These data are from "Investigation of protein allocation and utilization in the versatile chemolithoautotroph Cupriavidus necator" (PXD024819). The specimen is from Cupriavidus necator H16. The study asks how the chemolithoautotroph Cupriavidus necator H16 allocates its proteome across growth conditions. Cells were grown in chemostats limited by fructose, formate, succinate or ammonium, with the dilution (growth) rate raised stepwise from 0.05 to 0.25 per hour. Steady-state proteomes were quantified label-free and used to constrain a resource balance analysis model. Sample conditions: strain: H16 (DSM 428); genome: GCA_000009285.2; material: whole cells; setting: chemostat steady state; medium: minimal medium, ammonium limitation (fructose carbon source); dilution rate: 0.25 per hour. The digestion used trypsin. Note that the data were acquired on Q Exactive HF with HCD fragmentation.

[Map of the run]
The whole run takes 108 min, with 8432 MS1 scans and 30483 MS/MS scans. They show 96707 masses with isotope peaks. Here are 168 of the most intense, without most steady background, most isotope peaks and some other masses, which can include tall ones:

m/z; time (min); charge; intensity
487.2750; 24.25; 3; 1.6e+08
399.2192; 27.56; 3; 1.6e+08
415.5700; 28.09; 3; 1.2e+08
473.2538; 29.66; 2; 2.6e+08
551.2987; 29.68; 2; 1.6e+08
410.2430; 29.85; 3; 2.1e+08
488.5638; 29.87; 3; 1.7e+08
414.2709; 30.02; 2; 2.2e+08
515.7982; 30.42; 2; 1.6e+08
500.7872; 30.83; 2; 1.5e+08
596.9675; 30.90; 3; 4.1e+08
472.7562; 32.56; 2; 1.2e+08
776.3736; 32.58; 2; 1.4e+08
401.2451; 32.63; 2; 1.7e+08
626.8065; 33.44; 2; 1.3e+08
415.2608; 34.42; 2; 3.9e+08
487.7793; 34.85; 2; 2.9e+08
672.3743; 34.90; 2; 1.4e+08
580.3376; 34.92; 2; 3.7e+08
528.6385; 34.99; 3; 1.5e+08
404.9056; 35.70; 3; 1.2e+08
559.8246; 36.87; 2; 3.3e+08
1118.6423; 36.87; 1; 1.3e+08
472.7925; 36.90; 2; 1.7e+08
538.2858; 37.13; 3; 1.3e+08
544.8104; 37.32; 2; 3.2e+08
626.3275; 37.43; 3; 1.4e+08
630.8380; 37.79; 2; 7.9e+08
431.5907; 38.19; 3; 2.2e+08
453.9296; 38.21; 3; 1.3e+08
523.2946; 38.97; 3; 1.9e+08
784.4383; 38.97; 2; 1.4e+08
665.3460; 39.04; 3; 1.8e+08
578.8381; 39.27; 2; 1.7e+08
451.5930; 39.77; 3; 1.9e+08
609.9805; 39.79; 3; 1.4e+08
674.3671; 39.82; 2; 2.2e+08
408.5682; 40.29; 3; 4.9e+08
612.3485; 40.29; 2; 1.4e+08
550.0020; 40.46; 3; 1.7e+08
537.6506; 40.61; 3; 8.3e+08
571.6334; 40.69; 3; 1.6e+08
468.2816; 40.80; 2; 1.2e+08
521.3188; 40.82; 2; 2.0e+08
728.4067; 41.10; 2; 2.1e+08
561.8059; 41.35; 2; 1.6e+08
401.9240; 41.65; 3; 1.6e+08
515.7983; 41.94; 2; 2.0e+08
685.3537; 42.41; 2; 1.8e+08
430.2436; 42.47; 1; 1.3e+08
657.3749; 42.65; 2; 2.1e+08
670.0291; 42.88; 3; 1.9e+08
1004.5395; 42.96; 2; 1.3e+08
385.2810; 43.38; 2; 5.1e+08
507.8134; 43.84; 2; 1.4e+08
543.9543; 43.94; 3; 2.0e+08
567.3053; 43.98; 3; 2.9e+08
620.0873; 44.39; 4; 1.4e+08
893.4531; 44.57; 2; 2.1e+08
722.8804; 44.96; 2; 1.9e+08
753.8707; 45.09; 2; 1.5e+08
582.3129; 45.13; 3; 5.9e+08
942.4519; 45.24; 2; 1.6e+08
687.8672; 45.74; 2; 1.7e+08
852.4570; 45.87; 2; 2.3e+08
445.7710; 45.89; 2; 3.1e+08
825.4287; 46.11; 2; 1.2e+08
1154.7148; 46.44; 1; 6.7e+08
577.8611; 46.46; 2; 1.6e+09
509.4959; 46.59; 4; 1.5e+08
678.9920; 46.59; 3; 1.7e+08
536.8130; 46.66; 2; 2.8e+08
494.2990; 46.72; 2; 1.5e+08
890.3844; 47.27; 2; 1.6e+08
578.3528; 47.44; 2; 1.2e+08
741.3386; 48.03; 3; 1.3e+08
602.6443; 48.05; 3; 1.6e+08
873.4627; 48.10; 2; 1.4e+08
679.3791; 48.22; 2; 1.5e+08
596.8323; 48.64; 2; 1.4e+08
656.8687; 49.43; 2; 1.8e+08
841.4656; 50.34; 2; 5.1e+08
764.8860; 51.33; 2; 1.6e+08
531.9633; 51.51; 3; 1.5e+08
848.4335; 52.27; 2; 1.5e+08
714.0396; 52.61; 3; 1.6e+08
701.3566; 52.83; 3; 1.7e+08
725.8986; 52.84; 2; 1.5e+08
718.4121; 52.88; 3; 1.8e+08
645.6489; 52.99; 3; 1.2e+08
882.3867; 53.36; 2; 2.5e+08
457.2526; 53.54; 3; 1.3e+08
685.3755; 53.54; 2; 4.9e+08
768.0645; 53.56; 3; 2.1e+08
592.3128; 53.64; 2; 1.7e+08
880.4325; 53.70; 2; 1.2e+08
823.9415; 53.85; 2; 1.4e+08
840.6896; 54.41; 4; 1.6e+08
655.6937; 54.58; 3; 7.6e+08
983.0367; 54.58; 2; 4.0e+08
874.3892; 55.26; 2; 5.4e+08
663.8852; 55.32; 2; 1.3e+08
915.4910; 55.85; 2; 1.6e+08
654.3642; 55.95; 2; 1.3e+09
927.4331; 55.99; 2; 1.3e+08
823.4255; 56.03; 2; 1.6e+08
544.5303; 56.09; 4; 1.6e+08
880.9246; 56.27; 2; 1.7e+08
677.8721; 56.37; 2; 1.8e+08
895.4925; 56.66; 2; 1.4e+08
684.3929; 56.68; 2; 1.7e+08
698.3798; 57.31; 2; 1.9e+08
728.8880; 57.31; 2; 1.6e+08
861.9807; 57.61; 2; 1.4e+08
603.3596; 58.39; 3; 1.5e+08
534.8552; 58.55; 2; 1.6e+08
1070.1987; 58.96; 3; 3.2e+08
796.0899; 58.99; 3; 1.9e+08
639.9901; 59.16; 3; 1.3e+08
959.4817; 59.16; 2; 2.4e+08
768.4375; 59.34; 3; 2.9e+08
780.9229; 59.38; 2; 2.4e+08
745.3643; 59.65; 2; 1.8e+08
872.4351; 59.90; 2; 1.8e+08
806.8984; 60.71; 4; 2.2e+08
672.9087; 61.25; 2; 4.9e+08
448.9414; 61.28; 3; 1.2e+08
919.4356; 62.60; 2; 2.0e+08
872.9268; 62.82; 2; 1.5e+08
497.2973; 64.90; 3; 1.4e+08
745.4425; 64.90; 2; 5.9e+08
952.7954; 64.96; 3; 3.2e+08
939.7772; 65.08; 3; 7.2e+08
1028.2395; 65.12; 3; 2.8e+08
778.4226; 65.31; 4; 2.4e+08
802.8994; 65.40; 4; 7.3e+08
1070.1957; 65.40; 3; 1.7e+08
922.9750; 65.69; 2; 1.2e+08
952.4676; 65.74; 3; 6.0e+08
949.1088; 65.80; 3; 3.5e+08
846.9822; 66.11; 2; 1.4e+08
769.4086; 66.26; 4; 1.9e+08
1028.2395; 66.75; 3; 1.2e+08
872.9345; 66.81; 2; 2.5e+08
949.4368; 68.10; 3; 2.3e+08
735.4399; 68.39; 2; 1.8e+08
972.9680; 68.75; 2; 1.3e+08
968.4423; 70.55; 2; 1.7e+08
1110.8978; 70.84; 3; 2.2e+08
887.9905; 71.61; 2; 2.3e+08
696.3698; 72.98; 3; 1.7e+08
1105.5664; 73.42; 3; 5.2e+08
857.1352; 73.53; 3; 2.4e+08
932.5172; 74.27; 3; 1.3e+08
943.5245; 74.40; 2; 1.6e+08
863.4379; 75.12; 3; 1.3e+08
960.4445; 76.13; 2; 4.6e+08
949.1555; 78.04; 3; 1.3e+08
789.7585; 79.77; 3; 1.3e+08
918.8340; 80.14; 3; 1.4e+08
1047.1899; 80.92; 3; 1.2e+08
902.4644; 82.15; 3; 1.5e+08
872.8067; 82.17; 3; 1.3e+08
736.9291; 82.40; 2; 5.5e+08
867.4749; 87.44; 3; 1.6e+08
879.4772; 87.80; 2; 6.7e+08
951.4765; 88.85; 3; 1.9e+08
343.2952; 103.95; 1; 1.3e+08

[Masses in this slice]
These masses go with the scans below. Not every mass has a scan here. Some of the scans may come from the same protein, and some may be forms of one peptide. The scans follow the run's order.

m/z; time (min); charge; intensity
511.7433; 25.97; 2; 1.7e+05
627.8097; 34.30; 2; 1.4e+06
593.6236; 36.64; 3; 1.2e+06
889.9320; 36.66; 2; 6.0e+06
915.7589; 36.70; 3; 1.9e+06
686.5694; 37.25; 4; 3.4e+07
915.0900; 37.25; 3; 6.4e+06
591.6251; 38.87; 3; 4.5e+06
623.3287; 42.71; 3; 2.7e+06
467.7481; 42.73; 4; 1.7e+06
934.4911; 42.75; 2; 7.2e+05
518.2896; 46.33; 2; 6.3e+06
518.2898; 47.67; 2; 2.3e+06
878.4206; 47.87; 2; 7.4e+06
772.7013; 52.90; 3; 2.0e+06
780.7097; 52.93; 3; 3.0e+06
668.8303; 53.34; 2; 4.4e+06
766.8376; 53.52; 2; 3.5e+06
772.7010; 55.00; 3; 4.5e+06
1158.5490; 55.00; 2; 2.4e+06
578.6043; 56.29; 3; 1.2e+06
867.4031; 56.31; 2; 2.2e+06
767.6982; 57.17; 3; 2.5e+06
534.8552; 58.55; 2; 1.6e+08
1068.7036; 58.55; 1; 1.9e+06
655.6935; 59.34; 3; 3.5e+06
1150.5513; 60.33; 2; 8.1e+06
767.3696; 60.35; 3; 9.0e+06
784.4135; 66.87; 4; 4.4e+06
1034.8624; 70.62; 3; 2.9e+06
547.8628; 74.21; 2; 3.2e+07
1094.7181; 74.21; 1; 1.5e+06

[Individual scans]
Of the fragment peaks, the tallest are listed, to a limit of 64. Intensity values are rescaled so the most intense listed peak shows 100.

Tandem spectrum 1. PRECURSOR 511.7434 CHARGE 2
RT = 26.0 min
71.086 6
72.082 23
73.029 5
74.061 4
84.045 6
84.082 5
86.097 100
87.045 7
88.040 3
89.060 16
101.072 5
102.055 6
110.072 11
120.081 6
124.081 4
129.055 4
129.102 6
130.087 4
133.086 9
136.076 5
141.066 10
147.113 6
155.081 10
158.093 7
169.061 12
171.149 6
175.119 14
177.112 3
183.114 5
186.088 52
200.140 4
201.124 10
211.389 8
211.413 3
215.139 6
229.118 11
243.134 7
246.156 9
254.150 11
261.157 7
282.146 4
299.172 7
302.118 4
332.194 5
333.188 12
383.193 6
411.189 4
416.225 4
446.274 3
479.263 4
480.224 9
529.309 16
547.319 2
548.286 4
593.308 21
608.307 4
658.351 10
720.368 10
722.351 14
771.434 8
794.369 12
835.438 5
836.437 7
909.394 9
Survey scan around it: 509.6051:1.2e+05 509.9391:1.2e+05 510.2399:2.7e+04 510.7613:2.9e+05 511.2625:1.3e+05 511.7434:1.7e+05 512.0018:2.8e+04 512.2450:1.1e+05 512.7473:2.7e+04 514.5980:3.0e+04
Labelled peaks:
y1 +K 147.11
y3 +GG 261.16
y4 +A 332.19
y5 +F 479.26
y6 +E 608.31
y8 +GE 794.37
y9 +D 909.39
b2 +ID 229.12
y1-H2O 129.10
y1-NH3 130.09
a2 201.12
imm. E-H2O 84.05
imm. K-NH3 84.08
imm. L/I 86.10
imm. D 88.04
imm. E 102.06
imm. F 120.08
Best candidate: IDGEEFAGGK
Chance of being right: 99%
Other candidates: none close
Likely also present: ANLELM[+15.9949]ASR [z=2] - y1 175.12, b2 186.09, b3 299.17, y3 333.19, y4 480.22, y5 593.31, y6 722.35, y7 835.44

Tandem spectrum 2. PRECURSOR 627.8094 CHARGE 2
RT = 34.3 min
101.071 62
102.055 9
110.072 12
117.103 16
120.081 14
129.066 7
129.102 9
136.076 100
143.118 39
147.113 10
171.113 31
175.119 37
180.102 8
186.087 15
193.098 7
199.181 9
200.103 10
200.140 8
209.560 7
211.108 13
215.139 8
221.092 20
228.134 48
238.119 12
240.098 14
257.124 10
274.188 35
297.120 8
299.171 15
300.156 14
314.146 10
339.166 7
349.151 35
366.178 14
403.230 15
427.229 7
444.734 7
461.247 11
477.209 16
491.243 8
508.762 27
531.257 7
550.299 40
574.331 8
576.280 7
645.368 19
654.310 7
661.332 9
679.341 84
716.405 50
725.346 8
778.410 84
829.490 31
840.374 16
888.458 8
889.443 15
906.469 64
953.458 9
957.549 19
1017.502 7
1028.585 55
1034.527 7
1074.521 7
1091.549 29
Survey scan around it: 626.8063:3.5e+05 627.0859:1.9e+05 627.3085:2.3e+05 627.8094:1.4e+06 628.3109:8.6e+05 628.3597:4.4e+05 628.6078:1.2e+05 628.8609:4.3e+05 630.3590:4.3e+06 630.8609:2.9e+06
Labelled peaks:
y1 +R 175.12
y2 +V 274.19
y3 +E 403.23
y4 +F 550.30
y5 +E 679.34
y6 +V 778.41
y7 +Q 906.47
y8 +Q 1034.53
y9 +G 1091.55
b2 +YG 221.09
b3 +Q 349.15
b4 +Q 477.21
b5 +V 576.28
y5-H2O 661.33
y7-H2O 888.46
y7-NH3 889.44
y7-H2O²⁺ 444.73
y8-NH3 1017.50
y8-H2O²⁺ 508.76
y9-NH3 1074.52
a2 193.10
int(GQ) 186.09
int(QV-CO) 200.14
int(QV) 228.13
int(QQ) 257.12
int(GQQ) 314.15
imm. Q 101.07
imm. E 102.06
imm. F 120.08
imm. Y 136.08
Best candidate: YGQQVEFEVR
Chance of being right: 99%
Other candidates: none close

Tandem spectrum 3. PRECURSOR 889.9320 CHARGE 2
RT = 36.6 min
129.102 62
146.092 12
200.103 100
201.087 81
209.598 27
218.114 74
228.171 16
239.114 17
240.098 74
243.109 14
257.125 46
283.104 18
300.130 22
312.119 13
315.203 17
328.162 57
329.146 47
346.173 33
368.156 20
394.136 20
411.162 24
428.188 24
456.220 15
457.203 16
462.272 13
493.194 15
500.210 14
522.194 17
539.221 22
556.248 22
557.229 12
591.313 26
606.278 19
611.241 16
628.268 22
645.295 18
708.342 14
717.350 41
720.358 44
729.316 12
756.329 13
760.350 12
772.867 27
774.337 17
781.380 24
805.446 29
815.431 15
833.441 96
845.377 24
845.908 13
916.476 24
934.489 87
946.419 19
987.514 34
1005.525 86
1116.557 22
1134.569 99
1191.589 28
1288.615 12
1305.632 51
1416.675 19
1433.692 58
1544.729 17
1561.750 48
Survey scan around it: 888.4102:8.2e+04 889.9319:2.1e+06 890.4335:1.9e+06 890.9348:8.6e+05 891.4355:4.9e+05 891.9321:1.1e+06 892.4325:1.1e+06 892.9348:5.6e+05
Labelled peaks:
y2 +QA 218.11
y3 +Q 346.17
y6 +GNQ 645.30
y7 +E 774.34
y8 +A 845.38
y9 +T 946.42
b2 +KV 228.17
b3 +S 315.20
b4 +F 462.27
b5 +E 591.31
b6 +E 720.36
b7 +L 833.44
b8 +T 934.49
b9 +A 1005.53
b10 +E 1134.57
b11 +G 1191.59
b12 +N 1305.63
b13 +Q 1433.69
b13²⁺ 717.35
b14 +Q 1561.75
b14²⁺ 781.38
y2-H2O 200.10
y2-NH3 201.09
y3-H2O 328.16
y3-NH3 329.15
y4-H2O 456.22
y4-NH3 457.20
y6-NH3 628.27
y7-H2O 756.33
b7-H2O 815.43
b8-H2O 916.48
b9-H2O 987.51
b10-H2O 1116.56
b12-NH3 1288.62
b13-NH3 1416.68
b13-H2O²⁺ 708.34
b14-NH3 1544.73
b14-NH3²⁺ 772.87
a7 805.45
int(NQ) 243.11
int(QQ) 257.13
int(GNQ) 300.13
int(GNQQ) 428.19
int(SFEE) 493.19
Best candidate: KVSFEELTAEGNQQQA
Chance of being right: 99%
Other candidates: none close

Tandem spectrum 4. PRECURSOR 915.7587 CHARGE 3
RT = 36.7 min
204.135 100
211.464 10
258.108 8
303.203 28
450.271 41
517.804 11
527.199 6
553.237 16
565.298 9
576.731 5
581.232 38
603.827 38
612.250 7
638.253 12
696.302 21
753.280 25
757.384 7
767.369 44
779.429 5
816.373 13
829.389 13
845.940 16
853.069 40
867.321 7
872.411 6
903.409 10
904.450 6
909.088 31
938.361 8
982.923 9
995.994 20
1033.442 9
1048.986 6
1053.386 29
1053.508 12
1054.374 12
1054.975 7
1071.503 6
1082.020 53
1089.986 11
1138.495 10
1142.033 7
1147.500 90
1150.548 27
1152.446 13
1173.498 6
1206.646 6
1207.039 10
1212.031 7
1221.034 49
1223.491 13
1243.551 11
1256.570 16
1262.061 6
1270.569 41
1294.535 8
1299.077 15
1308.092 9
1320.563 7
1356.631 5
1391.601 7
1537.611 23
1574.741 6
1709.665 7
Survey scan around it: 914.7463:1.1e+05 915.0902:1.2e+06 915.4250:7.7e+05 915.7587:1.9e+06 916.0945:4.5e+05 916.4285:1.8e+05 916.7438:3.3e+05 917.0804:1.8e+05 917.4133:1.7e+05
Labelled peaks:
y2 +GK 204.14
y3 +V 303.20
y4 +F 450.27
y5 +D 565.30
y7 +TL 779.43
y9²⁺ +RV 517.80
y11 +GD 1206.65
y11²⁺ 603.83
y16²⁺ 845.94
y20²⁺ 995.99
y21²⁺ +D 1053.51
y22²⁺ +G 1082.02
y23²⁺ +H 1150.55
y25³⁺ +GE 829.39
y26³⁺ +A 853.07
b3 +GEA 258.11
b6 +GEH 581.23
b7 +G 638.25
b8 +D 753.28
b10 +GG 867.32
b11 +A 938.36
b12 +D 1053.39
b12²⁺ 527.20
b13 +V 1152.45
b13²⁺ 576.73
b14 +A 1223.49
b14²⁺ 612.25
b15 +A 1294.54
b17 +QN[+0.9840] 1537.61
b19 +GD 1709.67
b21²⁺ +RV 982.92
b22²⁺ +T 1033.44
b23²⁺ +L 1089.99
b24²⁺ +D 1147.50
b25²⁺ +F 1221.03
b26²⁺ +V 1270.57
b27²⁺ +G 1299.08
y23-NH3²⁺ 1142.03
b24-H2O²⁺ 1138.50
b25-H2O²⁺ 1212.03
b26-NH3²⁺ 1262.06
a6 553.24
precursor-H2O³⁺ 909.09
Best candidate: GEAGEHGDGGADVAAQN[+0.9840]GDRVTLDFVGK with an M+2 precursor
Chance of being right: 90%
Other candidates: none close

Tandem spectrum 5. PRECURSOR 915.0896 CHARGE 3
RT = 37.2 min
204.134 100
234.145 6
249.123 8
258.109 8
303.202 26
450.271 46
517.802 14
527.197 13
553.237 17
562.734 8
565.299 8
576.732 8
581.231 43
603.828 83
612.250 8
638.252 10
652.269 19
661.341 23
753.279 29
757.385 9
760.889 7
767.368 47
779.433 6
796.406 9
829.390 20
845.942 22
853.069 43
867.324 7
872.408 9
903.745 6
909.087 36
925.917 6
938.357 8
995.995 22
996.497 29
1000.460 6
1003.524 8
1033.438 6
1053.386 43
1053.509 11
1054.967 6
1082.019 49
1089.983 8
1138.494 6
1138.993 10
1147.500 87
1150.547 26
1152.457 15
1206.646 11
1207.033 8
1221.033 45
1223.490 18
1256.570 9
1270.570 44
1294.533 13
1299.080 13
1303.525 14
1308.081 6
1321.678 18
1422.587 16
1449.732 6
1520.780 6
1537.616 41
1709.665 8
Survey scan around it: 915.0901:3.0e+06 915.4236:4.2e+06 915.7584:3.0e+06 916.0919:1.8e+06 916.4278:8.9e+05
Labelled peaks:
y2 +GK 204.13
y3 +V 303.20
y4 +F 450.27
y5 +D 565.30
y7 +TL 779.43
y9²⁺ +RV 517.80
y11 +GD 1206.65
y11²⁺ 603.83
y12 +N[+0.9840] 1321.68
y12²⁺ 661.34
y13 +Q 1449.73
y14 +A 1520.78
y14²⁺ 760.89
y15²⁺ +A 796.41
y16²⁺ +V 845.94
y20²⁺ 996.00
y21²⁺ +D 1053.51
y22²⁺ +G 1082.02
y23²⁺ +H 1150.55
y25³⁺ +GE 829.39
y26³⁺ +A 853.07
b3 +GEA 258.11
b6 +GEH 581.23
b7 +G 638.25
b8 +D 753.28
b10 +GG 867.32
b11 +A 938.36
b12 +D 1053.39
b12²⁺ 527.20
b13 +V 1152.46
b13²⁺ 576.73
b14 +A 1223.49
b14²⁺ 612.25
b15 +A 1294.53
b16 +Q 1422.59
b17 +N[+0.9840] 1537.62
b19 +GD 1709.67
b22²⁺ +RVT 1033.44
b23²⁺ +L 1089.98
b24²⁺ +D 1147.50
b25²⁺ +F 1221.03
b26²⁺ +V 1270.57
b27²⁺ +G 1299.08
b24-H2O²⁺ 1138.49
b24-NH3²⁺ 1138.99
a6 553.24
precursor-H2O³⁺ 909.09
y20²⁺ iso1 996.50
Best candidate: GEAGEHGDGGADVAAQN[+0.9840]GDRVTLDFVGK
Chance of being right: 99%
Other candidates: none close

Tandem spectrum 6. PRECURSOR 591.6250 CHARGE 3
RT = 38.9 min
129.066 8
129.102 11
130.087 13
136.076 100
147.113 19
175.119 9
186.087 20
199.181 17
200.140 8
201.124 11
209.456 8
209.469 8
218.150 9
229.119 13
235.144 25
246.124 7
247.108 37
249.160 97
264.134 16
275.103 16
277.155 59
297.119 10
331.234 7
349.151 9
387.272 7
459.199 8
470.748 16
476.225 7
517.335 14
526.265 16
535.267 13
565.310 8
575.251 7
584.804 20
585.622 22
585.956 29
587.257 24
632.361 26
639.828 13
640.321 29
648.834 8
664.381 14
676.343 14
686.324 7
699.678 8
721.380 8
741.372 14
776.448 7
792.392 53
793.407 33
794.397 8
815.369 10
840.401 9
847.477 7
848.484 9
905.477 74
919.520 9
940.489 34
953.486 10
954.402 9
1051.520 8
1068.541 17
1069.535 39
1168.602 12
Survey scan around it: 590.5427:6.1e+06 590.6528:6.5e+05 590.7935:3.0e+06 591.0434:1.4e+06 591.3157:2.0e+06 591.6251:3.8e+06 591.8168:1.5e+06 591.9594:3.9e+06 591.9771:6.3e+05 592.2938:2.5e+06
Labelled peaks:
y1 +K 147.11
y4 +RFD 565.31
y5 +V 664.38
y7 +FE 940.49
y7²⁺ 470.75
y8 +E 1069.54
y8²⁺ 535.27
y9 +V 1168.60
y9²⁺ 584.80
y10²⁺ +Q 648.83
y12²⁺ +GQ 741.37
b3 +QYG 349.15
y1-H2O 129.10
y1-NH3 130.09
y8-H2O 1051.52
y8-H2O²⁺ 526.27
y10-H2O²⁺ 639.83
y10-NH3²⁺ 640.32
b2-NH3 275.10
b4-H2O 459.20
b5-H2O 587.26
b6-H2O 686.32
b7-H2O 815.37
a2 264.13
precursor-H2O³⁺ 585.62
precursor-NH3³⁺ 585.96
int(GQ) 186.09
int(VE-CO) 201.12
int(VE) 229.12
imm. Y 136.08
Best candidate: QYGQQVEFEVRFDK
Chance of being right: 99%
Other candidates: none close

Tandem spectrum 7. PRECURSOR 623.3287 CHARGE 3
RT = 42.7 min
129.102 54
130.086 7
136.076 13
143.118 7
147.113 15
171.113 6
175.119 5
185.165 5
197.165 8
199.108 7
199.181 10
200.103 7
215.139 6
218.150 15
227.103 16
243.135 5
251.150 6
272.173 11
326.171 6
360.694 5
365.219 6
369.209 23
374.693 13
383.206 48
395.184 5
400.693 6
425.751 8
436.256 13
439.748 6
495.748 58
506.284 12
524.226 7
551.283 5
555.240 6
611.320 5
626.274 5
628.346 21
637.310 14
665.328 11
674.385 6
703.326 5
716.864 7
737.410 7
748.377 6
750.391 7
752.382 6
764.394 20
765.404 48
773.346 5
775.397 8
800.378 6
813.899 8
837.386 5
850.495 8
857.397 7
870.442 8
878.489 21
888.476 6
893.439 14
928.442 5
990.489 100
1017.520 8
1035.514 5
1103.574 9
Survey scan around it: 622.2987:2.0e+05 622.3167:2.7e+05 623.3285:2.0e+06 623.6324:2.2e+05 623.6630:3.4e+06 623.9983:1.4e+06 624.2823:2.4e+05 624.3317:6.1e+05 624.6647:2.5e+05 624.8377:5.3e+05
Labelled peaks:
y1 +K 147.11
y2 +A 218.15
y3 +F 365.22
y4 +A 436.26
y5 +D 551.28
y6 +N 665.33
y7 +V 764.39
y8 +E 893.44
y9 +P 990.49
y9²⁺ 495.75
y10 +L 1103.57
y14²⁺ 813.90
y15²⁺ +I 870.44
b5 628.35
b6 +H 765.40
b6²⁺ 383.21
b7 +L 878.49
b7²⁺ 439.75
b12²⁺ 716.86
b13²⁺ +A 752.38
y1-H2O 129.10
y1-NH3 130.09
b5-NH3 611.32
b6-NH3 748.38
b6-NH3²⁺ 374.69
a6 737.41
a7 850.50
int(PE-CO) 199.11
int(IE-CO) 215.14
int(PE) 227.10
int(IE) 243.14
int(HL) 251.15
int(PEV) 326.17
int(WAH) 395.18
int(EWAH) 524.23
int(PEVND) 555.24
int(PEVNDA) 626.27
Best candidate: KIEWAHLPEVNDAFAK
Chance of being right: 99%
Other candidates: none close

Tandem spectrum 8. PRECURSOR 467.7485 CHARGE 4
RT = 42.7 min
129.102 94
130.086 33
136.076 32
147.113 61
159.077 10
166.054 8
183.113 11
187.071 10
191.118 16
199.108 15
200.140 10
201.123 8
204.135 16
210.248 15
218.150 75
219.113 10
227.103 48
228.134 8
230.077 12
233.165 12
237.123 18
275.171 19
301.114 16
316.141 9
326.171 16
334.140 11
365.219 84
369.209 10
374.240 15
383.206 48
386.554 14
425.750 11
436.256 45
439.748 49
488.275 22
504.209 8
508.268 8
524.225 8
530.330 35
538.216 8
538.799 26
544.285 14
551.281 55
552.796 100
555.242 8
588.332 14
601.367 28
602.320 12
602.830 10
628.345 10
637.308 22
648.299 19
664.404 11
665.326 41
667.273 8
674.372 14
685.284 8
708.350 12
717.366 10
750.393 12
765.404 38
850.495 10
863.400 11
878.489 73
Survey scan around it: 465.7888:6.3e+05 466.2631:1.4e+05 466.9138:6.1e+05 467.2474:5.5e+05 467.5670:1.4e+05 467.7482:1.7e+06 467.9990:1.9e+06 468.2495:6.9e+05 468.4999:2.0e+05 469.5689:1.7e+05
The same neutral mass as scan 7, at another charge and at about the same time. Recurring here: scan 7's b7, b7²⁺, y1, y2, y3, y4, y5 and y6.
Labelled peaks:
y1 +K 147.11
y2 +A 218.15
y3 +F 365.22
y3²⁺ 183.11
y4 +A 436.26
y5 +D 551.28
y6 +N 665.33
b5 628.35
b6 +H 765.40
b6²⁺ 383.21
b7 +L 878.49
b7²⁺ 439.75
b8²⁺ +P 488.28
b9²⁺ +E 552.80
y1-H2O 129.10
y1-NH3 130.09
y2-H2O 200.14
y2-NH3 201.12
y6-NH3 648.30
b9-NH3²⁺ 544.29
b12-NH3²⁺ 708.35
a7 850.50
int(DA-CO) 159.08
int(DA) 187.07
int(AF-CO) 191.12
int(PE-CO) 199.11
int(AF) 219.11
int(PE) 227.10
int(ND) 230.08
int(NDA) 301.11
int(PEV) 326.17
int(DAF) 334.14
int(WAHL) 508.27
int(EWAH) 524.23
int(PEVND) 555.24
Best candidate: KIEWAHLPEVNDAFAK
Chance of being right: 99%
Other candidates: none close

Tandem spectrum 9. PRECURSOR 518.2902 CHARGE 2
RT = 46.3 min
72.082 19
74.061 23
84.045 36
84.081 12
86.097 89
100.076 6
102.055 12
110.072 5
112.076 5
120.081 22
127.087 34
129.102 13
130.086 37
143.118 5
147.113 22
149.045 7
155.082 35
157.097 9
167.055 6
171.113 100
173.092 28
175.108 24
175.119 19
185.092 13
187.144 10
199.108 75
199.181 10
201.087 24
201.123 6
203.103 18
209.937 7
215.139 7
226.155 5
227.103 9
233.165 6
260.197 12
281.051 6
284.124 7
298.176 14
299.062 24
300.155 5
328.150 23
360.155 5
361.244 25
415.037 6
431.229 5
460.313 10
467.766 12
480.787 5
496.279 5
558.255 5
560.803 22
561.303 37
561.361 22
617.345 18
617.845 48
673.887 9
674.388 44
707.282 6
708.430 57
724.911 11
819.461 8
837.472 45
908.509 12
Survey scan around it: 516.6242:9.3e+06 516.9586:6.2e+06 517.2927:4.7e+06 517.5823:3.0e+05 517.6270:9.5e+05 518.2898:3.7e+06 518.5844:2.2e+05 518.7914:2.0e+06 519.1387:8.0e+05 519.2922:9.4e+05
Labelled peaks:
y1 +K 147.11
y2 +L 260.20
y3 +T 361.24
y4 +V 460.31
y5 +T 561.36
y6 +F 708.43
y7 +E 837.47
y8 +A 908.51
b2 +[+26.0157]-TA 199.11
b3 +E 328.15
y1-H2O 129.10
y1-NH3 130.09
y7-H2O 819.46
b5-H2O 558.26
a1 100.08
a2 171.11
a3 300.16
int(AE-CO) 173.09
int(TL-CO) 187.14
int(AE) 201.09
int(TV) 201.12
int(TL) 215.14
imm. V 72.08
imm. T 74.06
imm. E-H2O 84.05
imm. K-NH3 84.08
imm. L/I 86.10
imm. E 102.06
imm. F 120.08
Best candidate: [+26.0157]-TAEFTVTLK
Chance of being right: 70%
Other candidates: none close

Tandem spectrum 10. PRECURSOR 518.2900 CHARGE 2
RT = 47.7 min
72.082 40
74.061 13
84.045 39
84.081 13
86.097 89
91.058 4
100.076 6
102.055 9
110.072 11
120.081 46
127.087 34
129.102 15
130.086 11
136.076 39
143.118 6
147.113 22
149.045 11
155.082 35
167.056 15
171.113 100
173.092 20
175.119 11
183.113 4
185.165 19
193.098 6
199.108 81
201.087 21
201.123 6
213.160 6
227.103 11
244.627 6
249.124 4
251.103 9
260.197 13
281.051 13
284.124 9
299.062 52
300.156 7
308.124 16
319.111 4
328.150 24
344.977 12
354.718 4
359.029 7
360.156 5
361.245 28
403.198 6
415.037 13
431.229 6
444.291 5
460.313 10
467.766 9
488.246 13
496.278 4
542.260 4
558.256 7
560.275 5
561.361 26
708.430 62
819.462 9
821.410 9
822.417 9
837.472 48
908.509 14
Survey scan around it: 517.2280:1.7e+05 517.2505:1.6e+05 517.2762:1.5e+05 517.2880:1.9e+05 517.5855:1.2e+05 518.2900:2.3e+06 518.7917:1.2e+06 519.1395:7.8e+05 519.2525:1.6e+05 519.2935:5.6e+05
Labelled peaks:
y1 +K 147.11
y2 +L 260.20
y3 +T 361.25
y4 +V 460.31
y5 +T 561.36
y6 +F 708.43
y6²⁺ 354.72
y7 +E 837.47
y8 +A 908.51
b2 +[+26.0157]-TA 199.11
b3 +E 328.15
y1-H2O 129.10
y1-NH3 130.09
y7-H2O 819.46
b5-H2O 558.26
a1 100.08
a2 171.11
a3 300.16
int(AE-CO) 173.09
int(TV-H2O) 183.11
int(AE) 201.09
int(TV) 201.12
int(FT) 249.12
imm. V 72.08
imm. T 74.06
imm. E-H2O 84.05
imm. K-NH3 84.08
imm. L/I 86.10
imm. E 102.06
imm. F 120.08
Best candidate: [+26.0157]-TAEFTVTLK
Chance of being right: 70%
Other candidates: none close

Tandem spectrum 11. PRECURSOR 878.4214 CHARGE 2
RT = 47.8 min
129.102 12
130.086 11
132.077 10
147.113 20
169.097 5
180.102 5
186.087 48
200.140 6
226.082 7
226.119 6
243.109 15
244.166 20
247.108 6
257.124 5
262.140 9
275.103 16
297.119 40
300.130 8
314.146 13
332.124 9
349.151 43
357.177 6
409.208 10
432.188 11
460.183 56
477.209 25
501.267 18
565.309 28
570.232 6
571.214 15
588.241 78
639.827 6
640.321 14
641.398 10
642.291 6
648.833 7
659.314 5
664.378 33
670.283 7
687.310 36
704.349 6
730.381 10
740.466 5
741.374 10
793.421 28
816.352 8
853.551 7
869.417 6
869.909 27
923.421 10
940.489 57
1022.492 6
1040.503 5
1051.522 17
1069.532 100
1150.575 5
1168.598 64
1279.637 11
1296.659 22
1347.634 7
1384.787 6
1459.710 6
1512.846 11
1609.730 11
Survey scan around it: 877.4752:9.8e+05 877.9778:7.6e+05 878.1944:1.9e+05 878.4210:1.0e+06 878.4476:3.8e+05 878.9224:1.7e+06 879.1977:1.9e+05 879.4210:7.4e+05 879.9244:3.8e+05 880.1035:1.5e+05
Relative to scan 6, this peptide measures about 17.02 Da lighter. Recurring here: that scan's y1, y4, y5, y7, y8, y9, y10²⁺ and y12²⁺. Moved by the same mass: that scan's b3 to 332.12.
Labelled peaks:
y1 +K 147.11
y2 +D 262.14
y3 +F 409.21
y4 +R 565.31
y5 +V 664.38
y6 +E 793.42
y7 +F 940.49
y8 +E 1069.53
y9 +V 1168.60
y10 +Q 1296.66
y10²⁺ 648.83
y12²⁺ +GQ 741.37
b2 +[-17.0265]-QY 275.10
b3 +G 332.12
b4 +Q 460.18
b5 +Q 588.24
b6 +V 687.31
b7 +E 816.35
b11 1347.63
b13 +FD 1609.73
y1-H2O 129.10
y1-NH3 130.09
y8-H2O 1051.52
y10-NH3 1279.64
y10-H2O²⁺ 639.83
y10-NH3²⁺ 640.32
y11-NH3²⁺ 704.35
b5-H2O 570.23
b5-NH3 571.21
b6-NH3 670.28
a2 247.11
a4 432.19
a6 659.31
precursor-H2O²⁺ 869.42
precursor-NH3²⁺ 869.91
int(GQ) 186.09
int(QQ) 257.12
int(GQQ) 314.15
int(YGQ) 349.15
int(QVE) 357.18
int(YGQQ) 477.21
Best candidate: [-17.0265]-QYGQQVEFEVRFDK
Chance of being right: 99%
Other candidates: none close

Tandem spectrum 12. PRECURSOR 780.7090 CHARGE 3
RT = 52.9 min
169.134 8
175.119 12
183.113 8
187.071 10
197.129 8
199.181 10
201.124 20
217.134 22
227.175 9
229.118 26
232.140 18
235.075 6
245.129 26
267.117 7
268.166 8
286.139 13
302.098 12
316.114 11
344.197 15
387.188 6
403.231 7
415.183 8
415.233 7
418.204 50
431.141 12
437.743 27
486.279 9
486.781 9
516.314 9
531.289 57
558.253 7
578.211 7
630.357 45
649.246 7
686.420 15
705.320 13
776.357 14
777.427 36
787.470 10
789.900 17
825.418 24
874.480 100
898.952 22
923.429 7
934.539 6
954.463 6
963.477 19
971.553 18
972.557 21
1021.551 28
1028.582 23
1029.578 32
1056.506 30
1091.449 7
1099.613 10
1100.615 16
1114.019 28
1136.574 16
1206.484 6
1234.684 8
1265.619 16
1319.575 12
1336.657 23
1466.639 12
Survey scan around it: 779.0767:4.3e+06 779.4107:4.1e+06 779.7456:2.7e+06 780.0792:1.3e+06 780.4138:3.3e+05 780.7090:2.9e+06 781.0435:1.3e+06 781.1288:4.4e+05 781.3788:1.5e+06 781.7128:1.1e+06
Labelled peaks:
y1 +R 175.12
y2 +G 232.14
y4 +GE 418.20
y5 +L 531.29
y6 +V 630.36
y7 +F 777.43
y8 +P 874.48
y8²⁺ 437.74
y9 +F 1021.55
y10 +D 1136.57
y11 +E 1265.62
y12 +A 1336.66
y15²⁺ +GGK 789.90
y16²⁺ +A 825.42
y17²⁺ +F 898.95
y18²⁺ +E 963.48
y20²⁺ +GE 1056.51
y21²⁺ +D 1114.02
b2 +ID 229.12
b3 +G 286.14
b4 +E 415.18
b13 1319.58
b14 +F 1466.64
y18-H2O²⁺ 954.46
a2 201.12
a4 387.19
int(GE) 187.07
int(FP-CO) 217.13
int(FP) 245.13
int(DGE) 302.10
int(GEE) 316.11
int(PFV) 344.20
int(DGEE) 431.14
Best candidate: IDGEEFAGGKAEDFPFVLGEGR
Chance of being right: 99%
Other candidates: none close

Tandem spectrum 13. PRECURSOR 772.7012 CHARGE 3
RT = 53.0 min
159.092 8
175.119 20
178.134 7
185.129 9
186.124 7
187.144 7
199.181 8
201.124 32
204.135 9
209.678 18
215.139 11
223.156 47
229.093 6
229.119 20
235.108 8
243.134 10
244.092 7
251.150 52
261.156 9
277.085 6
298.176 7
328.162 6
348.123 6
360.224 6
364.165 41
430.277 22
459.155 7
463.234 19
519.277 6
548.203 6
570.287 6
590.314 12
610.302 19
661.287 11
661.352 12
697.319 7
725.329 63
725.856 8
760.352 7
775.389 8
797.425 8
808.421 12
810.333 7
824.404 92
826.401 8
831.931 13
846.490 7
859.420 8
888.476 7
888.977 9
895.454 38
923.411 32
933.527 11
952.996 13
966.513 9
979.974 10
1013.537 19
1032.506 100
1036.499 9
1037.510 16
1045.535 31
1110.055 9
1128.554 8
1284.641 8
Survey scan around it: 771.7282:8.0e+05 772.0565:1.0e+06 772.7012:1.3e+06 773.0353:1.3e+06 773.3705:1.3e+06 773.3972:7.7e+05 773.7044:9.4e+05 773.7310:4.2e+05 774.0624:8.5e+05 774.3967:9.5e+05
Labelled peaks:
y2 +GK 204.14
y3 +C[+57.0215] 364.17
y4 +V 463.23
y5 +F 610.30
y6 +N[+0.9840] 725.33
y7 +V 824.40
y9 +NV 1037.51
b2 +LA 185.13
b6 661.29
b8 +YV 923.41
b9 +L 1036.50
y2-H2O 186.12
b7-CH4SO 760.35
b8-CH4SO 859.42
int(NNV) 328.16
int(AEM[+15.9949]) 348.12
Best candidate: LAEM[+15.9949]EAYVLENNVVN[+0.9840]FVC[+57.0215]GK
Chance of being right: 99%
Other candidates: none close

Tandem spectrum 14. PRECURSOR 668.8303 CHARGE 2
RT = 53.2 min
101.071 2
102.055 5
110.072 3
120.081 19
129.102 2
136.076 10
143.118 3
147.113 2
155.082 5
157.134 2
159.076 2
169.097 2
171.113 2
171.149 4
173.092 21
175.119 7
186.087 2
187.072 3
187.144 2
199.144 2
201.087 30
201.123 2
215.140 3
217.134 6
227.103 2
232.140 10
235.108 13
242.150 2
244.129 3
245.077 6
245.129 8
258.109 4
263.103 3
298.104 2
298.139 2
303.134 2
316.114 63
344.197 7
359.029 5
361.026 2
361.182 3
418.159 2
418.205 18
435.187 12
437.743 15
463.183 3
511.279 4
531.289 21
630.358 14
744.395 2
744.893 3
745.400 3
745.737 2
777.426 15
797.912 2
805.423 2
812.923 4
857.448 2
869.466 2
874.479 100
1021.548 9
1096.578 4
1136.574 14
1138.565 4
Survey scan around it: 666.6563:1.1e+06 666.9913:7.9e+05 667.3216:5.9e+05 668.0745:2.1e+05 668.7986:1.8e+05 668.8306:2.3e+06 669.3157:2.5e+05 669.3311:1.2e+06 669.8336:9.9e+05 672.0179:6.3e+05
Compared with scan 12, this peptide measures about 1003.46 Da lighter. Shared peaks include scan 12's y4, y5, y6, y7, y8, y8²⁺, y9 and y10. Moved by the same mass: that scan's b13 to 316.11 (b3 here), b14 to 463.18 (b4 here).
Labelled peaks:
y1 +R 175.12
y2 +G 232.14
y3 +E 361.18
y4 +G 418.21
y5 +L 531.29
y6 +V 630.36
y7 +F 777.43
y8 +P 874.48
y8²⁺ 437.74
y9 +F 1021.55
y9²⁺ 511.28
y10 +D 1136.57
b2 +AE 201.09
b3 +D 316.11
b4 +F 463.18
y8-NH3 857.45
b3-H2O 298.10
a2 173.09
a4 435.19
int(LG-CO) 143.12
int(GE-CO) 159.08
int(LG) 171.11
int(GE) 187.07
int(FP-CO) 217.13
int(DF-CO) 235.11
int(ED) 245.08
int(FP) 245.13
int(DF) 263.10
int(PFV) 344.20
imm. E 102.06
imm. F 120.08
Best candidate: AEDFPFVLGEGR
Chance of being right: 99%
Other candidates: none close

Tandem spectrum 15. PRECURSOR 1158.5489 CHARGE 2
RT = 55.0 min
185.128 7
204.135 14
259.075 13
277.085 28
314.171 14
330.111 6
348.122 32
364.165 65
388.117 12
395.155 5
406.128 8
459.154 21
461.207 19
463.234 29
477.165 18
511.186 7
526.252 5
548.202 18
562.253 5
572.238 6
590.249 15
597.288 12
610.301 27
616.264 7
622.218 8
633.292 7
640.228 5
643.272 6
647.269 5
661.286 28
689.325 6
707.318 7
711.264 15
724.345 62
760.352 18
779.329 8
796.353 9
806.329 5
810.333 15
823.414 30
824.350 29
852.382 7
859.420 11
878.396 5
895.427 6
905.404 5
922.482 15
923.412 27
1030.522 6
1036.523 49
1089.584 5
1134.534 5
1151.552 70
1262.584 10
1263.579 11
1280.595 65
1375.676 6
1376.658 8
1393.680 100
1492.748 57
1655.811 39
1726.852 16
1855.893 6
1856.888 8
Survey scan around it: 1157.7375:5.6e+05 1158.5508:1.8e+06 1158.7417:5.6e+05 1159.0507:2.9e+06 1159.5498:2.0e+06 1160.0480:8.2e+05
The same neutral mass as scan 13, at another charge, but 2 min later. A modification may sit on another residue here, which would move the fragments between the two sites. The peaks in common include that scan's b2, b6, b8, y2, y3, y4 and y5.
Labelled peaks:
y2 +GK 204.14
y3 +C[+57.0215] 364.17
y4 +V 463.23
y5 +F 610.30
y6 +N 724.35
y7 +V 823.41
y8 +V 922.48
y9 +N 1036.52
y10 +N[+0.9840] 1151.55
y12 +LE 1393.68
y13 +V 1492.75
y14 +Y 1655.81
y15 +A 1726.85
y16 +E 1855.89
b2 +LA 185.13
b3 +E 314.17
b4 +M[+15.9949] 461.21
b5 +E 590.25
b6 +A 661.29
b7 +Y 824.35
b8 +V 923.41
y6-NH3 707.32
y10-NH3 1134.53
y11-NH3 1263.58
y12-H2O 1375.68
y12-NH3 1376.66
b5-CH4SO 526.25
b5-H2O 572.24
b6-CH4SO 597.29
b6-H2O 643.27
b7-CH4SO 760.35
b8-CH4SO 859.42
b8-H2O 905.40
a5 562.25
a6 633.29
a7 796.35
a8 895.43
int(EM[+15.9949]-H2O) 259.08
int(EM[+15.9949]) 277.09
int(AEM[+15.9949]-H2O) 330.11
int(AEM[+15.9949]) 348.12
int(EM[+15.9949]E-H2O) 388.12
int(EM[+15.9949]E) 406.13
int(AEM[+15.9949]E) 477.17
int(M[+15.9949]EAY) 511.19
y16 iso1 1856.89
Best candidate: LAEM[+15.9949]EAYVLEN[+0.9840]NVVNFVC[+57.0215]GK
Chance of being right: 85%
Other candidates: LAEM[+15.9949]EAYVLENN[+0.9840]VVNFVC[+57.0215]GK (15%)

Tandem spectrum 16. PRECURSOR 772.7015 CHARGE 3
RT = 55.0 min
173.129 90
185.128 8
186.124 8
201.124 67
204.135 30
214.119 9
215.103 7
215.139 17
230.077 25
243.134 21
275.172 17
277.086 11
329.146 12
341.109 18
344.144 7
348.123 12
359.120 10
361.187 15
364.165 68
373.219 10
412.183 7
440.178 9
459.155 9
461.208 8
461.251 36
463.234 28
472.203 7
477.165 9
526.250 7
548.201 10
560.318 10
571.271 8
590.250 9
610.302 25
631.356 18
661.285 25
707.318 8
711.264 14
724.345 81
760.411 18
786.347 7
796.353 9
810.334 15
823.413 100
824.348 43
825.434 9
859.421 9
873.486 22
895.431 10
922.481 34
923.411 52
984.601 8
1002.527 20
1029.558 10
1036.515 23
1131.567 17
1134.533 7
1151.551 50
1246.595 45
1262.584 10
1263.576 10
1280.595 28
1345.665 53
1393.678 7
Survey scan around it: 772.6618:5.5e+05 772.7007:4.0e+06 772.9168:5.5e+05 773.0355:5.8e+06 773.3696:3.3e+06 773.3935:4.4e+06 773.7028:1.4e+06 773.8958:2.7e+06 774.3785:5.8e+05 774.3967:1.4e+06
The same neutral mass as scan 15, in a different charge state and at about the same time. The peaks in common include that scan's y3, y4, y5, y6, y7, y8, y10 and y12.
Labelled peaks:
y2 +GK 204.14
y3 +C[+57.0215] 364.17
y4 +V 463.23
y5 +F 610.30
y6 +N 724.35
y7 +V 823.41
y8 +V 922.48
y10 +N[+0.9840]N 1151.55
y12 +LE 1393.68
b2 +LA 185.13
b4 +EM[+15.9949] 461.21
b5 +E 590.25
b6 +A 661.29
b7 +Y 824.35
b8 +V 923.41
y2-H2O 186.12
y6-NH3 707.32
y10-NH3 1134.53
y11-NH3 1263.58
b5-CH4SO 526.25
b8-CH4SO 859.42
a7 796.35
int(NV) 214.12
int(LE-CO) 215.14
int(N[+0.9840]N) 230.08
int(LE) 243.13
int(EM[+15.9949]) 277.09
int(N[+0.9840]NV) 329.15
int(EN[+0.9840]N-H2O) 341.11
int(AEM[+15.9949]) 348.12
int(EN[+0.9840]N) 359.12
int(VNF) 361.19
int(LEN[+0.9840]N) 472.20
int(AEM[+15.9949]E) 477.17
Best candidate: LAEM[+15.9949]EAYVLEN[+0.9840]NVVNFVC[+57.0215]GK
Chance of being right: 70%
Other candidates: LAEM[+15.9949]EAYVLENN[+0.9840]VVNFVC[+57.0215]GK (30%)

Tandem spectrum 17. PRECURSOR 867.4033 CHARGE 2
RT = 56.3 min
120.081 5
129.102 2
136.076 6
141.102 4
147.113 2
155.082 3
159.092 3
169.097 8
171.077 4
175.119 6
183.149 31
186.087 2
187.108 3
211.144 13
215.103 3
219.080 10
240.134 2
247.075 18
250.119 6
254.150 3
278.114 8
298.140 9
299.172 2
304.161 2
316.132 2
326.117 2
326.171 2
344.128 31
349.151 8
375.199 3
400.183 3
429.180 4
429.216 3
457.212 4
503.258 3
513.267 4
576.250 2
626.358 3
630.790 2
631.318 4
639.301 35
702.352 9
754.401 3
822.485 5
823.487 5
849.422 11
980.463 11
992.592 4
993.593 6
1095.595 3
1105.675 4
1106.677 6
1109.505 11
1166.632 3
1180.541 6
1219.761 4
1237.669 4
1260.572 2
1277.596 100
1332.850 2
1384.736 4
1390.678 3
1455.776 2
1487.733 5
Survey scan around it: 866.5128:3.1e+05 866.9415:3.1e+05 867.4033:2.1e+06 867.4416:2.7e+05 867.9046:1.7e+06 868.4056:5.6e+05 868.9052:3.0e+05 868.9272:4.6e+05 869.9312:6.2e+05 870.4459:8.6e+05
Labelled peaks:
y1 +R 175.12
y2 +E 304.16
y3 +A 375.20
y4 +Q 503.26
y5 +Q 631.32
y6 +A 702.35
y7 +F 849.42
y8 +M 980.46
y9 +E 1109.51
y10 +A 1180.54
y11 +P 1277.60
y11²⁺ 639.30
y12 +I 1390.68
y13 +P 1487.73
b2 +DM 247.08
b3 +P 344.13
b4 +I 457.21
y11-NH3 1260.57
y11-NH3²⁺ 630.79
b3-H2O 326.12
a2 219.08
a3 316.13
a4 429.22
int(PA-CO) 141.10
int(PA) 169.10
int(PI-CO) 183.15
int(PI) 211.14
int(PAE) 298.14
int(PAEM) 429.18
int(PAEMF) 576.25
imm. F 120.08
Best candidate: DMPIPAEMFAQQAER
Chance of being right: 99%
Other candidates: none close

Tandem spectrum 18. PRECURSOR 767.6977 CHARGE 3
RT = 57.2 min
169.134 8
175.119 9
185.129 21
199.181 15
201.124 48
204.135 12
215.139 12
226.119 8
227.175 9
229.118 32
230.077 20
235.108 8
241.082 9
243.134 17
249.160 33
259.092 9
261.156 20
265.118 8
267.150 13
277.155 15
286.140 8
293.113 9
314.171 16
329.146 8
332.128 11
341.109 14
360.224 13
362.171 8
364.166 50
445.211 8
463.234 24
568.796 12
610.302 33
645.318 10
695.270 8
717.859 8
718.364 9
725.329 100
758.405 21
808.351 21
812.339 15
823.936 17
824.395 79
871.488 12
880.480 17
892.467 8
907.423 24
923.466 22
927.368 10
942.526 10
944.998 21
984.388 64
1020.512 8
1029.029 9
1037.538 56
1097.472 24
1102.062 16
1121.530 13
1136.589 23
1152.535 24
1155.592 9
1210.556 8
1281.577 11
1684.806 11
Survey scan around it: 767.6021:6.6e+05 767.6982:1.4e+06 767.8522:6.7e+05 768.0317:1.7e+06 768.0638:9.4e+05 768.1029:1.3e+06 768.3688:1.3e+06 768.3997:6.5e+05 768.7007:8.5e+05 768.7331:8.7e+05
Against scan 13, the neutral mass is about 15.01 Da lighter. The peaks in common include that scan's b2, y2, y3, y4, y5, y6 and y7.
Labelled peaks:
y2 +GK 204.14
y3 +C[+57.0215] 364.17
y4 +V 463.23
y5 +F 610.30
y6 +N[+0.9840] 725.33
y7 +V 824.40
y8 +V 923.47
y10 +N[+0.9840]N 1152.54
y11 +E 1281.58
b2 +LA 185.13
b3 +E 314.17
b4 +M 445.21
b7 +EAY 808.35
b8 +V 907.42
b9 +L 1020.51
int(N[+0.9840]NV) 329.15
int(AEM) 332.13
int(VN[+0.9840]F) 362.17
Best candidate: LAEMEAYVLEN[+0.9840]NVVN[+0.9840]FVC[+57.0215]GK
Chance of being right: 55%
Other candidates: LAEMEAYVLENN[+0.9840]VVN[+0.9840]FVC[+57.0215]GK (45%)

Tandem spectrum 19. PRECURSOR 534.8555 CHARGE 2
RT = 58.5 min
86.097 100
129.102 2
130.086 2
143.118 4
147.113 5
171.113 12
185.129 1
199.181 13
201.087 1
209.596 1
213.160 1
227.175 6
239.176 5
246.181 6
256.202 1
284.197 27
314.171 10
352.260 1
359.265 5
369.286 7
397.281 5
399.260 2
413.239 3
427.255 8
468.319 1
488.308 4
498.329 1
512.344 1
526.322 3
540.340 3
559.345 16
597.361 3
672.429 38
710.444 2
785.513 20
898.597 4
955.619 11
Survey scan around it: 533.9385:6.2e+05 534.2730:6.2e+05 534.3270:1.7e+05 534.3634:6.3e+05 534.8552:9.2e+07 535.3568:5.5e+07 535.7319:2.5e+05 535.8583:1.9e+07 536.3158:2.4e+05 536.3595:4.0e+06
Labelled peaks:
y1 +K 147.11
y2 +V 246.18
y3 +I 359.27
y4 +E 488.31
y5 +A 559.35
y6 +L 672.43
y7 +I 785.51
y8 +L 898.60
y9 +G 955.62
b2 +LG 171.11
b3 +L 284.20
b4 +I 397.28
b7 +LAE 710.44
y1-H2O 129.10
y1-NH3 130.09
a2 143.12
a3 256.20
a4 369.29
int(LA) 185.13
int(LI-CO) 199.18
int(AE) 201.09
int(IV) 213.16
int(LI) 227.18
int(LAE) 314.17
int(AEIV) 413.24
int(ILAE) 427.26
imm. L/I 86.10
Best candidate: LGLILAEIVK
Chance of being right: 99%
Other candidates: none close

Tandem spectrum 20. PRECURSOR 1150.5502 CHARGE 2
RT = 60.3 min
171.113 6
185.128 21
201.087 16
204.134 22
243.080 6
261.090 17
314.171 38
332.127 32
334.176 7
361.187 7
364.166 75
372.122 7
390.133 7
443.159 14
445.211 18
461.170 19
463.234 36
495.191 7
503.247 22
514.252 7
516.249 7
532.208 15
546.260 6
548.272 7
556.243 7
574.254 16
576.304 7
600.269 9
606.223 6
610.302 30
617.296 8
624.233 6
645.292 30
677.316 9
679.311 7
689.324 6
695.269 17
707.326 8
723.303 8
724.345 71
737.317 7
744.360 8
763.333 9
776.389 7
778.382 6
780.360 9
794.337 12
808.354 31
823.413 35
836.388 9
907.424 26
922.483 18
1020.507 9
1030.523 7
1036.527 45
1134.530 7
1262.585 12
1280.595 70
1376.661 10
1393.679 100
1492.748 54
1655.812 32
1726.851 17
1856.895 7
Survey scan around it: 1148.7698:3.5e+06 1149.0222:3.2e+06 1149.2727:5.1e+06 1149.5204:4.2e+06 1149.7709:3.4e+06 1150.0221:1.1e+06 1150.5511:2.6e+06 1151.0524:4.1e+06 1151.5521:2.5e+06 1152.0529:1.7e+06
Against scan 13, the neutral mass is about 16.00 Da lighter. Shared peaks include scan 13's b2, y2, y3, y4 and y5. Shifted by that mass: scan 13's b6 to 645.29, b8 to 907.42, b9 to 1020.51.
Labelled peaks:
y2 +GK 204.13
y3 +C[+57.0215] 364.17
y4 +V 463.23
y5 +F 610.30
y6 +N 724.35
y7 +V 823.41
y8 +V 922.48
y9 +N 1036.53
y11 +EN[+0.9840] 1280.60
y12 +L 1393.68
y13 +V 1492.75
y14 +Y 1655.81
y15 +A 1726.85
b2 +LA 185.13
b3 +E 314.17
b4 +M 445.21
b5 +E 574.25
b6 +A 645.29
b7 +Y 808.35
b8 +V 907.42
b9 +L 1020.51
y6-NH3 707.33
y10-NH3 1134.53
y11-H2O 1262.59
y12-NH3 1376.66
b5-H2O 556.24
a5 546.26
a6 617.30
a7 780.36
int(AE) 201.09
int(EM-H2O) 243.08
int(EM) 261.09
int(AEM) 332.13
int(AYV) 334.18
int(VNF) 361.19
int(EME-H2O) 372.12
int(EME) 390.13
int(AEME) 461.17
int(MEAY) 495.19
Best candidate: LAEMEAYVLEN[+0.9840]NVVNFVC[+57.0215]GK
Chance of being right: 95%
Other candidates: LAEMEAYVLENN[+0.9840]VVNFVC[+57.0215]GK (5%)

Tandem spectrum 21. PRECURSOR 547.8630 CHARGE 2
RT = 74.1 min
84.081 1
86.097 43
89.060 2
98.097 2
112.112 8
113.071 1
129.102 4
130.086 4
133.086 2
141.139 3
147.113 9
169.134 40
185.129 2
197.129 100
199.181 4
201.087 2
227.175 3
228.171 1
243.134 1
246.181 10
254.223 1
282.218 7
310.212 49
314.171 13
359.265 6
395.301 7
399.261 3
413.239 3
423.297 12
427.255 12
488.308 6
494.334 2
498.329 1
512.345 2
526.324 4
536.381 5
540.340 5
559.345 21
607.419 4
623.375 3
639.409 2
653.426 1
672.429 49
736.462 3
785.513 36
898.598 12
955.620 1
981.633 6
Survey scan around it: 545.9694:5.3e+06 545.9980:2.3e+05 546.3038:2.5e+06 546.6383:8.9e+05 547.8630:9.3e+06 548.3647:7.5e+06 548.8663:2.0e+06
Against scan 19, the neutral mass is about 26.02 Da heavier. Recurring here: scan 19's y2, y3, y4, y5, y6, y7, y8 and y9. Moved by the same mass: that scan's b2 to 197.13, b3 to 310.21, b4 to 423.30, b7 to 736.46.
Labelled peaks:
y1 +K 147.11
y2 +V 246.18
y3 +I 359.27
y4 +E 488.31
y5 +A 559.35
y6 +L 672.43
y7 +I 785.51
y8 +L 898.60
y9 +G 955.62
b2 +[+26.0157]-LG 197.13
b3 +L 310.21
b4 +I 423.30
b5 +L 536.38
b6 +A 607.42
b7 +E 736.46
y1-H2O 129.10
y1-NH3 130.09
y2-H2O 228.17
a1 112.11
a2 169.13
a3 282.22
a4 395.30
int(LA) 185.13
int(LI-CO) 199.18
int(AE) 201.09
int(LI) 227.18
int(EI) 243.13
int(LAE) 314.17
int(AEIV) 413.24
int(ILAE) 427.26
imm. K-NH3 84.08
imm. L/I 86.10
Best candidate: [+26.0157]-LGLILAEIVK
Chance of being right: 85%
Other candidates: none close

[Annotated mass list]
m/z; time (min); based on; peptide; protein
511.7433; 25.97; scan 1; IDGEEFAGGK; tig
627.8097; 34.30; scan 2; YGQQVEFEVR; tig
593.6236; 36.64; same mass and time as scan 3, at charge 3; KVSFEELTAEGNQQQA; tig
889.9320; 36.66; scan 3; KVSFEELTAEGNQQQA; tig
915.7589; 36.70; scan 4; GEAGEHGDGGADVAAQN[+0.9840]GDRVTLDFVGK with an M+2 precursor; tig
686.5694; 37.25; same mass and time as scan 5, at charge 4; GEAGEHGDGGADVAAQN[+0.9840]GDRVTLDFVGK; tig
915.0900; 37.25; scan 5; GEAGEHGDGGADVAAQN[+0.9840]GDRVTLDFVGK; tig
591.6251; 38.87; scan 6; QYGQQVEFEVRFDK; tig
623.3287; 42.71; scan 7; KIEWAHLPEVNDAFAK; tig
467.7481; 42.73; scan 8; KIEWAHLPEVNDAFAK; tig
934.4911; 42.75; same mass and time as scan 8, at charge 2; KIEWAHLPEVNDAFAK; tig
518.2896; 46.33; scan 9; [+26.0157]-TAEFTVTLK (uncertain); tig, if the peptide is right
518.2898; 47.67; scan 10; [+26.0157]-TAEFTVTLK (uncertain); tig, if the peptide is right
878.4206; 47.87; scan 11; [-17.0265]-QYGQQVEFEVRFDK; tig
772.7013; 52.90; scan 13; LAEM[+15.9949]EAYVLENNVVN[+0.9840]FVC[+57.0215]GK; tig
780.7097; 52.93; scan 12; IDGEEFAGGKAEDFPFVLGEGR; tig
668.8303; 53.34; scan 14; AEDFPFVLGEGR; tig
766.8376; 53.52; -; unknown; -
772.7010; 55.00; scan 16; LAEM[+15.9949]EAYVLEN[+0.9840]NVVNFVC[+57.0215]GK (site uncertain); tig
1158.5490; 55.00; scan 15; LAEM[+15.9949]EAYVLEN[+0.9840]NVVNFVC[+57.0215]GK (site uncertain); tig
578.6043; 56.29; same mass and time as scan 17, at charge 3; DMPIPAEMFAQQAER; tig
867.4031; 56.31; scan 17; DMPIPAEMFAQQAER; tig
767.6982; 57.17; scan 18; LAEMEAYVLEN[+0.9840]NVVN[+0.9840]FVC[+57.0215]GK (site uncertain); tig
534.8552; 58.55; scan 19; LGLILAEIVK; tig
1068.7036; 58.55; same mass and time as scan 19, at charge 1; LGLILAEIVK; tig
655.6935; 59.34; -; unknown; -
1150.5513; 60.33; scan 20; LAEMEAYVLEN[+0.9840]NVVNFVC[+57.0215]GK (site uncertain); tig
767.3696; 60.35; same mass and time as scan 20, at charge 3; LAEMEAYVLEN[+0.9840]NVVNFVC[+57.0215]GK (site uncertain); tig
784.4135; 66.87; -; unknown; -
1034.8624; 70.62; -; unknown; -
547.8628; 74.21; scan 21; [+26.0157]-LGLILAEIVK; tig
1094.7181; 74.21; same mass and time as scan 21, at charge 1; [+26.0157]-LGLILAEIVK; tig

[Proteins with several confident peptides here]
- Scans 1, 2, 3, 4, 5, 6, 7, 8, 11, 12, 13, 14, 15, 16, 17, 18, 19, 20 and 21: 11 peptides of Trigger factor (tig, Q0KBK5). These scans cover residues 57-70, 156-205, 251-266, 344-358, 362-371, 410-429 and 436-451 of its 451 residues. Scans 9 and 10 may belong here too.